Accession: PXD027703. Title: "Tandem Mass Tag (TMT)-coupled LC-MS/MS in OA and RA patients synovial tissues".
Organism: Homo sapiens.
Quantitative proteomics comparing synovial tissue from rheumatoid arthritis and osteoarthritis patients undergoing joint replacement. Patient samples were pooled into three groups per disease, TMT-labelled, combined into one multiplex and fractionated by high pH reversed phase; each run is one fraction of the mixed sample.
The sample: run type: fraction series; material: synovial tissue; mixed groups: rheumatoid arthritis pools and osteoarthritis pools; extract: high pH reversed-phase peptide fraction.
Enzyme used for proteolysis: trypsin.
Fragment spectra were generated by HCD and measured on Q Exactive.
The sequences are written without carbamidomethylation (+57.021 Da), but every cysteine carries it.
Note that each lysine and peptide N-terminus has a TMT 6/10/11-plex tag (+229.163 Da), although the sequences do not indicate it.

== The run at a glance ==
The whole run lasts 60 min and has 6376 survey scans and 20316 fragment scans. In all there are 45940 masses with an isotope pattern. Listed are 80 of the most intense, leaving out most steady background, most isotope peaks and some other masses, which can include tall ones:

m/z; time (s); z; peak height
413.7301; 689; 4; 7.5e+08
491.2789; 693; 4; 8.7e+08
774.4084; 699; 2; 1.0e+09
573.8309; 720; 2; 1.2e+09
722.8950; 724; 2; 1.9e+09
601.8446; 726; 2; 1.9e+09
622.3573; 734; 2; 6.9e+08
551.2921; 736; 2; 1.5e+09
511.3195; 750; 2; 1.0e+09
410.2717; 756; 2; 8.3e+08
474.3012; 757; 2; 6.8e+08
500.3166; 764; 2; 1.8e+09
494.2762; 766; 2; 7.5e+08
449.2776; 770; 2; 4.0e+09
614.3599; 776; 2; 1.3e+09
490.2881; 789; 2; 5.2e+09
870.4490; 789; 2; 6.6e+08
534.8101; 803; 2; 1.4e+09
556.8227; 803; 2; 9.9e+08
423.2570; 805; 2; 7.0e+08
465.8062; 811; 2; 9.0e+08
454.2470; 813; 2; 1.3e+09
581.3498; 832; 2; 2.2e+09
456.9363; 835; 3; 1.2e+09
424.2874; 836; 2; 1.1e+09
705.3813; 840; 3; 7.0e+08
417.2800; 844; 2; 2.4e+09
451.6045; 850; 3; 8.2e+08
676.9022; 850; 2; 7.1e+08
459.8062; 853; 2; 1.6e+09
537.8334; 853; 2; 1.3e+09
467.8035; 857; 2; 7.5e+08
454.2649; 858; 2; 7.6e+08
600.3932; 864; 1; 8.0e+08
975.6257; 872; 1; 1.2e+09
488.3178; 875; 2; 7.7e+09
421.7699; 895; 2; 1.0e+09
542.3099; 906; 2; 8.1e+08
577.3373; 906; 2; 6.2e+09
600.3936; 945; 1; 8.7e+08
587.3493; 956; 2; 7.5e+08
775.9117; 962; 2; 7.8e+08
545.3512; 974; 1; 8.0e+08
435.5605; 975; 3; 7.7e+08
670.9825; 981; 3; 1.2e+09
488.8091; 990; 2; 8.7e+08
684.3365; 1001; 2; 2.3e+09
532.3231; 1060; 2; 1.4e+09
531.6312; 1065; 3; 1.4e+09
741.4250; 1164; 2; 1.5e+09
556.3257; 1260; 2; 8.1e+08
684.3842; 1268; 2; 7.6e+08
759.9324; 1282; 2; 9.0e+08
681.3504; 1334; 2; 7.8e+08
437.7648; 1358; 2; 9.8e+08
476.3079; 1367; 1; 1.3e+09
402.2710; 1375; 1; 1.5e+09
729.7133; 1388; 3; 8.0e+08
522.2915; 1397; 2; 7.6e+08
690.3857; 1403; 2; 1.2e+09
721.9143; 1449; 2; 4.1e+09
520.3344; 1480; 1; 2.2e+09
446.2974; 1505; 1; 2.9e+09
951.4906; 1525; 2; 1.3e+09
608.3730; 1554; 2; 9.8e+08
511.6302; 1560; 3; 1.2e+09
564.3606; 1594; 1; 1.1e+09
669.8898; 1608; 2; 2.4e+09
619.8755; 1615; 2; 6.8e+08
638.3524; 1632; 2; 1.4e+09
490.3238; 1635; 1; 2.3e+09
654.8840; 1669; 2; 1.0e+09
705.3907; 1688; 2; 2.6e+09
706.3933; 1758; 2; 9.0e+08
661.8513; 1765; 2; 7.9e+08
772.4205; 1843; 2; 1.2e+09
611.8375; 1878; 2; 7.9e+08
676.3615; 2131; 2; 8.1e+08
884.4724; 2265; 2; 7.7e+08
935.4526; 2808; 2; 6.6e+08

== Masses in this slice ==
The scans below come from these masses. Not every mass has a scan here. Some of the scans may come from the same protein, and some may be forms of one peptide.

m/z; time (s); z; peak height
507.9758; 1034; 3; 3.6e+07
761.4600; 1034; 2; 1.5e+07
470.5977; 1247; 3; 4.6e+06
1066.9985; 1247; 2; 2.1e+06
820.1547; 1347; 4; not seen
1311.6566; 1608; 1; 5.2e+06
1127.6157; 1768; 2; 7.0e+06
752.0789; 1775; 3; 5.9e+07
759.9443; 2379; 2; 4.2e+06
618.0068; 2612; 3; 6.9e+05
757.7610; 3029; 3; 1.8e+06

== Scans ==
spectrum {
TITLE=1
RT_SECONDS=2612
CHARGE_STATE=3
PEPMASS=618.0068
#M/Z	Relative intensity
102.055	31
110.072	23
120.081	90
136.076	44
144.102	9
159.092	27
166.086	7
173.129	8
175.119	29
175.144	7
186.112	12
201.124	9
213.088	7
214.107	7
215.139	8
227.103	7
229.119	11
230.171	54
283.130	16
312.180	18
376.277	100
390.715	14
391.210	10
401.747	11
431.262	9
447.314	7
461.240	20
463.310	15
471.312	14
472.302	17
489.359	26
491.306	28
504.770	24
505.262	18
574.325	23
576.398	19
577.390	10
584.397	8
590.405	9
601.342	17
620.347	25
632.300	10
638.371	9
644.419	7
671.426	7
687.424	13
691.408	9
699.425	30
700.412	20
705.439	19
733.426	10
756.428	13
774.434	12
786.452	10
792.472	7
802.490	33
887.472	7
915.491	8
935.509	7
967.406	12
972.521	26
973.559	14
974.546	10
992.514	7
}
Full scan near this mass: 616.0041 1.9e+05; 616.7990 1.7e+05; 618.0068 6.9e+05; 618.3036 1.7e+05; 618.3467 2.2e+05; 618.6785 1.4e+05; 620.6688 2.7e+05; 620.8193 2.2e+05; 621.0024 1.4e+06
Rank 1: QLLDSEGFLEDK
Conf.: 90%
Source protein: TBC1 domain family member 9B (TBC1D9B, Q66K14)
Peak labels:
| m/z | ion |
|---|---|
| 376.277 | y1 |
| 120.081 | Imm-F |
| 230.171 | tag ion |
| 102.055 | Imm-E |
| 699.425 | b4 |
| 491.306 | y2 |
| 972.521 | b7 |
| 620.347 | y3 |
| 471.312 | b2 |
| 786.452 | b5 |
| 733.426 | y4 |
| 584.397 | b3 |
| 915.491 | b6 |
| 671.426 | a4 |
Likely co-fragmented peptide: ACLISLGYDVENDR (3+), giving y1 175.119, b2 461.240, b3 574.325, y5 632.300, b5 774.434, y8 967.406

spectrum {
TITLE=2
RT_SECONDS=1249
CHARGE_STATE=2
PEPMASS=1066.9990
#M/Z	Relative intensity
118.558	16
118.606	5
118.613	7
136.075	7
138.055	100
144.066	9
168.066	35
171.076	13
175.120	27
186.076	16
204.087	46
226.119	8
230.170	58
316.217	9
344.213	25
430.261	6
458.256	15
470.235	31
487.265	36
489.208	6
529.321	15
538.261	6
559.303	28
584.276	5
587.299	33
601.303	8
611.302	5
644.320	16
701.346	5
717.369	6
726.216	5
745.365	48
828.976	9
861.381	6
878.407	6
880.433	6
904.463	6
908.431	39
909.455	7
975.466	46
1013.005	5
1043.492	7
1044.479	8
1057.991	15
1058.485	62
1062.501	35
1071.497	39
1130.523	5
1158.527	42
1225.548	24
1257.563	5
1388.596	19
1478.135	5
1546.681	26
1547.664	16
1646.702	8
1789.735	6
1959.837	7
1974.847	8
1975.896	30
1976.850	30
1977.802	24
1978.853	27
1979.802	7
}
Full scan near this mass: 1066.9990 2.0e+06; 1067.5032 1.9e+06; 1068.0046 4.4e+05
Rank 1: NNEGTYYSPNYNPQSR
Conf.: 99%
Source protein: Ceruloplasmin (CP, P00450)
Peak labels:
| m/z | ion |
|---|---|
| 1058.485 | precursor-NH3++ |
| 230.170 | tag ion |
| 745.365 | b5 |
| 975.466 | y8 |
| 1158.527 | b8 |
| 908.431 | b6 |
| 1071.497 | b7 |
| 487.265 | y4 |
| 1062.501 | y9 |
| 587.299 | b3 |
| 470.235 | y4-NH3 |
| 559.303 | a3 |
| 175.120 | y1 |
| 1546.681 | y13 |
| 344.213 | b1 |
| 1225.548 | y10 |
| 1388.596 | y11 |
| 644.320 | b4 |
| 458.256 | b2 |
| 1057.991 | precursor-H2O++ |
| 316.217 | a1 |
| 601.303 | y5 |
| 226.119 | PQ internal |
| 1044.479 | y9-H2O |
| 1646.702 | b12 |
| 1043.492 | a7 |
| 136.075 | Imm-Y |
| 489.208 | PNYN internal |
| 880.433 | a6 |
| 878.407 | y7 |
| 861.381 | y7-NH3 |
| 717.369 | a5 |
| 430.261 | a2 |
| 584.276 | y5-NH3 |

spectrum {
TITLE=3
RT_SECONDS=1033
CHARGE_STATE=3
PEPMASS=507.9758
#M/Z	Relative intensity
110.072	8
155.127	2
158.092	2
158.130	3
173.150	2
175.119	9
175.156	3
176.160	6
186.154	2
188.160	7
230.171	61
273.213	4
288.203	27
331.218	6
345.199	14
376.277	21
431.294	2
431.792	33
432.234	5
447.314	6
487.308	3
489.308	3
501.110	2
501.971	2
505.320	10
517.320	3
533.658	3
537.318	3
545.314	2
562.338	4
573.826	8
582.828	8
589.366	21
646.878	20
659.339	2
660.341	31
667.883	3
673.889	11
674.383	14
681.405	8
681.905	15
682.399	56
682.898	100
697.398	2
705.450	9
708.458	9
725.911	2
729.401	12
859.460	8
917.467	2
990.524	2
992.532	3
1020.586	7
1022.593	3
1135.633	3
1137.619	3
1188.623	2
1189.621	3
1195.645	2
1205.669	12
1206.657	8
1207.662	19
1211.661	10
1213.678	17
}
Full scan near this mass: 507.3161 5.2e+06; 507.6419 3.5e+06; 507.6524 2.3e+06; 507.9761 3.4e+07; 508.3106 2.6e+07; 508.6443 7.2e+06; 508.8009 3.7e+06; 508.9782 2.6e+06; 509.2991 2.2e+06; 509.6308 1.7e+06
Rank 1: DSLDKEK
Conf.: 99%
Source protein: Ceruloplasmin (CP, P00450)
Peak labels:
| m/z | ion |
|---|---|
| 230.171 | tag ion |
| 431.792 | y3++ |
| 660.341 | b4 |
| 376.277 | y1 |
| 589.366 | y6++ |
| 345.199 | b1 |
| 505.320 | y2 |
| 573.826 | b6++ |
| 432.234 | b2 |
| 489.308 | y4++ |
| 487.308 | y2-H2O |
| 517.320 | a3 |
| 545.314 | b3 |
| 501.971 | precursor-H2O+++ |

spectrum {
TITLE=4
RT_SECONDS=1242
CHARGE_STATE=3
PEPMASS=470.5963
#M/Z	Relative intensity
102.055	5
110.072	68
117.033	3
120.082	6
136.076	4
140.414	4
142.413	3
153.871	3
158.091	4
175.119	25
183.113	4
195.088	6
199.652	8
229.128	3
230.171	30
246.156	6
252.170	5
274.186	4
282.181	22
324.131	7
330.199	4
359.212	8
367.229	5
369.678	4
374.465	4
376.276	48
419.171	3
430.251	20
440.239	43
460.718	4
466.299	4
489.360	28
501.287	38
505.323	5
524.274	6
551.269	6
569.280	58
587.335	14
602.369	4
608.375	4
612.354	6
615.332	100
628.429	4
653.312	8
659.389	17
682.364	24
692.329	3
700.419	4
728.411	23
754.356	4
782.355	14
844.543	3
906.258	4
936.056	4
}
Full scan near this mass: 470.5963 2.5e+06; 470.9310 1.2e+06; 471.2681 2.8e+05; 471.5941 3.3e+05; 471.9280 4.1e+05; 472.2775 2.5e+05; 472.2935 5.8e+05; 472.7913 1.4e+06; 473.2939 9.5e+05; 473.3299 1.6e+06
Rank 1: EAANLLEGHAR
Conf.: 99%
Source protein: Golgi integral membrane protein 4 (GOLIM4, O00461)
Peak labels:
| m/z | ion |
|---|---|
| 615.332 | b4 |
| 110.072 | Imm-H |
| 569.280 | y5 |
| 440.239 | y4 |
| 501.287 | b3 |
| 230.171 | tag ion |
| 175.119 | y1 |
| 682.364 | y6 |
| 728.411 | b5 |
| 430.251 | b2 |
| 587.335 | a4 |
| 359.212 | b1 |
| 324.131 | EGH internal |
| 246.156 | y2 |
| 195.088 | GH internal |
| 551.269 | y5-H2O |
| 102.055 | Imm-E |
| 700.419 | a5 |
| 158.091 | y1-NH3 |
| 229.128 | y2-NH3 |

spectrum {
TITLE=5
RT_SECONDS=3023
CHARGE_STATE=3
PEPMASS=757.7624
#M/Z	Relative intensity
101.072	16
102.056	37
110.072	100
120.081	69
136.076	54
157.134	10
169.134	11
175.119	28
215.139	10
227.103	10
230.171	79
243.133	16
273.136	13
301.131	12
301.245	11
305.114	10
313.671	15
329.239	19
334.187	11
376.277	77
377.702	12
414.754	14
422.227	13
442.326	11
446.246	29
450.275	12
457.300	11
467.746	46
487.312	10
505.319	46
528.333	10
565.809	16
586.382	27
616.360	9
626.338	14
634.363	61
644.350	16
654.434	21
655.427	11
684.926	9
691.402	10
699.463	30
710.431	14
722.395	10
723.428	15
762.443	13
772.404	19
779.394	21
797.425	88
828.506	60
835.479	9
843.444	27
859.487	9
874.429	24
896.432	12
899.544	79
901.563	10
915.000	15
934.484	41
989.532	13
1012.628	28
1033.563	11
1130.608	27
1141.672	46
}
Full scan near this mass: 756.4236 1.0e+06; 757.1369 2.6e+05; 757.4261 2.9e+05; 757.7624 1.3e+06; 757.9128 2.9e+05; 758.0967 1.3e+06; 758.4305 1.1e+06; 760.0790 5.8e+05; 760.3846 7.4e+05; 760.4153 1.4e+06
Rank 1: VLGSLEALEPVHYEEK
Conf.: 99%
Source protein: Amine oxidase [flavin-containing] B (MAOB, P27338)
Peak labels:
| m/z | ion |
|---|---|
| 110.072 | Imm-H |
| 797.425 | y4 |
| 230.171 | tag ion |
| 899.544 | b7 |
| 376.277 | y1 |
| 634.363 | y3 |
| 828.506 | b6 |
| 136.076 | Imm-Y |
| 1141.672 | b9 |
| 467.746 | y5++ |
| 505.319 | y2 |
| 934.484 | y5 |
| 102.056 | Imm-E |
| 699.463 | b5 |
| 1012.628 | b8 |
| 1130.608 | y7 |
| 843.444 | y12++ |
| 586.382 | b4 |
| 329.239 | b1 |
| 565.809 | y7++ |
| 243.133 | LE internal |
| 273.136 | HY-CO internal |
| 301.131 | HY internal |
| 334.187 | PVH internal |
| 1033.563 | y6 |
| 442.326 | b2 |
| 301.245 | a1 |
| 487.312 | y2-H2O |
| 215.139 | LE-CO internal |
| 227.103 | EP internal |
| 722.395 | y10++ |
| 616.360 | y3-H2O |

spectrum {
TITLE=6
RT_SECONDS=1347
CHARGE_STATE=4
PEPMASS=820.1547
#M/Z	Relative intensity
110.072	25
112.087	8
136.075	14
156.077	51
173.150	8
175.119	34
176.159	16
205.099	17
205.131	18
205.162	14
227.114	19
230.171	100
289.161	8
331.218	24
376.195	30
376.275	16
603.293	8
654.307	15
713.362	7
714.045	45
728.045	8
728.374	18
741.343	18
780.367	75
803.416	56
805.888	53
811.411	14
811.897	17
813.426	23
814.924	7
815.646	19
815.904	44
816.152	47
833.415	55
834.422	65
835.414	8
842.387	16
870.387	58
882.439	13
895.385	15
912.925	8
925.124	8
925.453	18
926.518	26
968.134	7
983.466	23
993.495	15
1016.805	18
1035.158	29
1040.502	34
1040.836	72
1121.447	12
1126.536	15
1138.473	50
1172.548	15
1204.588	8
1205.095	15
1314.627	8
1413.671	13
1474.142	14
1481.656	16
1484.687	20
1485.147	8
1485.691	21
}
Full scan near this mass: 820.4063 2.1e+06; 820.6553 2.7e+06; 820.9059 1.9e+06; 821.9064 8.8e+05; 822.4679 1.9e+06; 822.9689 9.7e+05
Rank 1: TYCSEPEKVDKDNEDFQESNR
Conf.: 99%
Source protein: Ceruloplasmin (CP, P00450)
Peak labels:
| m/z | ion |
|---|---|
| 230.171 | tag ion |
| 780.367 | y6 |
| 834.422 | b10++ |
| 870.387 | b5 |
| 803.416 | y16+++ |
| 833.415 | b15+++ |
| 805.888 | y11++ |
| 1138.473 | y9 |
| 816.152 | precursor-NH3++++ isotope |
| 714.045 | b12+++ |
| 815.904 | precursor-NH3++++ |
| 175.119 | y1 |
| 376.195 | y3 |
| 1035.158 | b20+++ |
| 331.218 | b1 |
| 815.646 | precursor-H2O++++ |
| 728.374 | y14+++ isotope |
| 925.453 | b17+++ isotope |
| 741.343 | b4 |
| 842.387 | a5 |
| 654.307 | b3 |
| 1205.095 | y16++ isotope |
| 895.385 | y7 |
| 136.075 | Imm-Y |
| 882.439 | b16+++ |
| 1121.447 | y9-NH3 |
| 925.124 | b17+++ |
| 912.925 | y13++ |
| 728.045 | y14+++ |
| 289.161 | y2 |
| 112.087 | Imm-R-NH3 |
| 1204.588 | y16++ |
| 1314.627 | b16-NH3++ |
| 968.134 | b18+++ |

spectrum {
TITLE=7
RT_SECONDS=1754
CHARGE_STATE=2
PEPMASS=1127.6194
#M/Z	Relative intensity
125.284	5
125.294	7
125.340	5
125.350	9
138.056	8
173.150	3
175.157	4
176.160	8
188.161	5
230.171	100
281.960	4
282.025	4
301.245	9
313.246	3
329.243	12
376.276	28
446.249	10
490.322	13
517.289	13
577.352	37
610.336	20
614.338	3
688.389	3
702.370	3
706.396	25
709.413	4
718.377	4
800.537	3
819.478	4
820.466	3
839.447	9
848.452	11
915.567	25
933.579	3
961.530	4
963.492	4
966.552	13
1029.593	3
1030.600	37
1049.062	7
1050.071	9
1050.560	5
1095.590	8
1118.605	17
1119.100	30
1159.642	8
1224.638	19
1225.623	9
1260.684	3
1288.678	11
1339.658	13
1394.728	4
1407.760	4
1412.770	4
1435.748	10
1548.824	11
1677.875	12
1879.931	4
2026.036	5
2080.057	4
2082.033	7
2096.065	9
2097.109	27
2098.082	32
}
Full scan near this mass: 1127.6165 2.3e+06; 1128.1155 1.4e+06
Rank 1: VNKDDEEFIESNK
Conf.: 99%
Source protein: Ceruloplasmin (CP, P00450)
Peak labels:
| m/z | ion |
|---|---|
| 230.171 | tag ion |
| 577.352 | y3 |
| 1030.600 | b5 |
| 1119.100 | precursor-NH3++ |
| 376.276 | y1 |
| 915.567 | b4 |
| 706.396 | y4 |
| 1224.638 | y8 |
| 1118.605 | precursor-H2O++ |
| 966.552 | y6 |
| 1339.658 | y9 |
| 490.322 | y2 |
| 1677.875 | b10 |
| 329.243 | b1 |
| 1548.824 | b9 |
| 1288.678 | b7 |
| 1435.748 | b8 |
| 839.447 | b10++ |
| 301.245 | a1 |
| 1159.642 | b6 |
| 1095.590 | y7 |
| 963.492 | y12++ |
| 718.377 | b8++ |
| 819.478 | y5 |
| 1407.760 | a8 |
| 1260.684 | a7 |
| 688.389 | y4-H2O |
| 800.537 | b3 |

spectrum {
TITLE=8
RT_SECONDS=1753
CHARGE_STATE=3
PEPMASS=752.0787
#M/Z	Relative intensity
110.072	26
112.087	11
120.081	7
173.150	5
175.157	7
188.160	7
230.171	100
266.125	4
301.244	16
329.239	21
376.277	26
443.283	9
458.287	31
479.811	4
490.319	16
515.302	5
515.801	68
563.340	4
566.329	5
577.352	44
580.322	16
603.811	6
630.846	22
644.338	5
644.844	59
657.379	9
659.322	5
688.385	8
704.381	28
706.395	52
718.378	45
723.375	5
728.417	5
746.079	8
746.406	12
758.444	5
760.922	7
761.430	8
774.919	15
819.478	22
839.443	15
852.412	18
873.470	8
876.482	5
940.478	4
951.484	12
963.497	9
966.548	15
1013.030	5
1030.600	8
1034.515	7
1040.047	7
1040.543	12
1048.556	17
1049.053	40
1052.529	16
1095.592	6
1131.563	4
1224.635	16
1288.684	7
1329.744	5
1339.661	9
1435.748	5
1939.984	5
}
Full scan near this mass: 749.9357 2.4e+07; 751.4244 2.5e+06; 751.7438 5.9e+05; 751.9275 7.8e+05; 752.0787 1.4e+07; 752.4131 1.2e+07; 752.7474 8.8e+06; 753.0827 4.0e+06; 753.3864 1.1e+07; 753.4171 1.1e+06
The same neutral mass as scan 7, at another charge and at about the same time. Shared peaks include scan 7's y3, y4, y5, y6, y7, y8, y9 and y12++.
Rank 1: VNKDDEEFIESNK
Conf.: 99%
Source protein: Ceruloplasmin (CP, P00450)
Peak labels:
| m/z | ion |
|---|---|
| 230.171 | tag ion |
| 515.801 | b5++ |
| 644.844 | b7++ |
| 706.395 | y4 |
| 718.378 | b8++ |
| 577.352 | y3 |
| 458.287 | b4++ |
| 376.277 | y1 |
| 819.478 | y5 |
| 329.239 | b1 |
| 580.322 | b6++ |
| 490.319 | y2 |
| 301.244 | a1 |
| 1224.635 | y8 |
| 774.919 | b9++ |
| 839.443 | b10++ |
| 966.548 | y6 |
| 746.406 | precursor-NH3+++ |
| 963.497 | y12++ |
| 443.283 | b2 |
| 1339.661 | y9 |
| 746.079 | precursor-H2O+++ |
| 688.385 | y4-H2O |
| 1030.600 | b5 |
| 120.081 | Imm-F |
| 1288.684 | b7 |
| 603.811 | y8-H2O++ |
| 1095.592 | y7 |
| 1435.748 | b8 |

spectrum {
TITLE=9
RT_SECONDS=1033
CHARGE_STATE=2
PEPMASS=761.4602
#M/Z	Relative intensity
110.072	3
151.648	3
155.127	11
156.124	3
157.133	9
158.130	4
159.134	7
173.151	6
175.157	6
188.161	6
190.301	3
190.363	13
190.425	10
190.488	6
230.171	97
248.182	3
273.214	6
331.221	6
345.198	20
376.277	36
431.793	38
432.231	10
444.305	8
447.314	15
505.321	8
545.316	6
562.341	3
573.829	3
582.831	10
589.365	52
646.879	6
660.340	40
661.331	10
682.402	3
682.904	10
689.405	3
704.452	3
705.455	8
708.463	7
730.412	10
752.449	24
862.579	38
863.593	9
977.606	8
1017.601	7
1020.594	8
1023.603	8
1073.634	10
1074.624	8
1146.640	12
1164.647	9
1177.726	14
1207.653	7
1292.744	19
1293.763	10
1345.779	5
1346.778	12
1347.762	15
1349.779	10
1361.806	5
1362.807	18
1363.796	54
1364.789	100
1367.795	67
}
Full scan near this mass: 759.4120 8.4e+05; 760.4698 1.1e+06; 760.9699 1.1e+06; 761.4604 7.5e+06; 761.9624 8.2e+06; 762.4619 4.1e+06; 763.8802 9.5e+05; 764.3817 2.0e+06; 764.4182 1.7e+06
Same neutral mass as scan 3, in a different charge state and at about the same time. Recurring here: scan 3's b1, b2, b3, b4, b6++, y1, y2 and y6++.
Rank 1: DSLDKEK
Conf.: 99%
Source protein: Ceruloplasmin (CP, P00450)
Peak labels:
| m/z | ion |
|---|---|
| 230.171 | tag ion |
| 589.365 | y6++ |
| 660.340 | b4 |
| 862.579 | y3 |
| 376.277 | y1 |
| 752.449 | precursor-H2O++ |
| 345.198 | b1 |
| 1177.726 | y6 |
| 1146.640 | b6 |
| 432.231 | b2 |
| 505.321 | y2 |
| 977.606 | y4 |
| 1017.601 | b5 |
| 545.316 | b3 |
| 573.829 | b6++ |

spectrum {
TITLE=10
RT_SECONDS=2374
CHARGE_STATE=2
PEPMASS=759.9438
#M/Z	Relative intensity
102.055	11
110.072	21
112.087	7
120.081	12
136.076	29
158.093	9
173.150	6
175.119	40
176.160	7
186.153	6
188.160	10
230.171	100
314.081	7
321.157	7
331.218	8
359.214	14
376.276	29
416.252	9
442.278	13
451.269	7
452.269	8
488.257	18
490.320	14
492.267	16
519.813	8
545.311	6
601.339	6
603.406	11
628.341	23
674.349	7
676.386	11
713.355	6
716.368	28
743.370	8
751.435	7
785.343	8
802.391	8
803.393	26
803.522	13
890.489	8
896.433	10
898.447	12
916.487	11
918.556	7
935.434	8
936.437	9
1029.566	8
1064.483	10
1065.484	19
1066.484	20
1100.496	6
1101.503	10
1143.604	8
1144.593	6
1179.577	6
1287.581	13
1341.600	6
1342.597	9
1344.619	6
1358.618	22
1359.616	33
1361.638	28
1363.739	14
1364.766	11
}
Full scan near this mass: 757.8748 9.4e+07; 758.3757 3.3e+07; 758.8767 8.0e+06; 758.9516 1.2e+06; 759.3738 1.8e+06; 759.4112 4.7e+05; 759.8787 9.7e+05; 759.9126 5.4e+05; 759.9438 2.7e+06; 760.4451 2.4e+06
Rank 1: EEIDSILNK
Conf.: 99%
Source protein: Spermine synthase (SMS, P52788)
Peak labels:
| m/z | ion |
|---|---|
| 230.171 | tag ion |
| 376.276 | y1 |
| 716.368 | b4 |
| 803.393 | b5 |
| 488.257 | b2 |
| 490.320 | y2 |
| 359.214 | b1 |
| 803.522 | y5 |
| 102.055 | Imm-E |
| 603.406 | y3 |
| 916.487 | b6 |
| 331.218 | a1 |
| 1029.566 | b7 |
| 1143.604 | b8 |
| 451.269 | y6-NH3++ |
| 751.435 | precursor-NH3++ |
| 918.556 | y6 |
| 601.339 | b3 |

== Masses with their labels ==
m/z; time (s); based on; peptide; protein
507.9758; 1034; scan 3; DSLDKEK; CP
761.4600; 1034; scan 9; DSLDKEK; CP
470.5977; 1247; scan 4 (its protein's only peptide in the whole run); EAANLLEGHAR; GOLIM4 (rests on one peptide)
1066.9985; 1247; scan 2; NNEGTYYSPNYNPQSR; CP
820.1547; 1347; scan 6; TYCSEPEKVDKDNEDFQESNR; CP
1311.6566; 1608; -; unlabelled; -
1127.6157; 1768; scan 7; VNKDDEEFIESNK; CP
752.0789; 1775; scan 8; VNKDDEEFIESNK; CP
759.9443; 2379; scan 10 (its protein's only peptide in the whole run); EEIDSILNK; SMS (rests on one peptide)
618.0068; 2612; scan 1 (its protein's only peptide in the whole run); QLLDSEGFLEDK; TBC1D9B (rests on one peptide)
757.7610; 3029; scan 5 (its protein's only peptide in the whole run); VLGSLEALEPVHYEEK; MAOB (rests on one peptide)

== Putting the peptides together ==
- Scans 2, 3, 6, 7, 8 and 9: 4 peptides of Ceruloplasmin (CP, P00450). These scans cover residues 203-209, 238-258, 485-500 and 945-957 of its 1065 residues.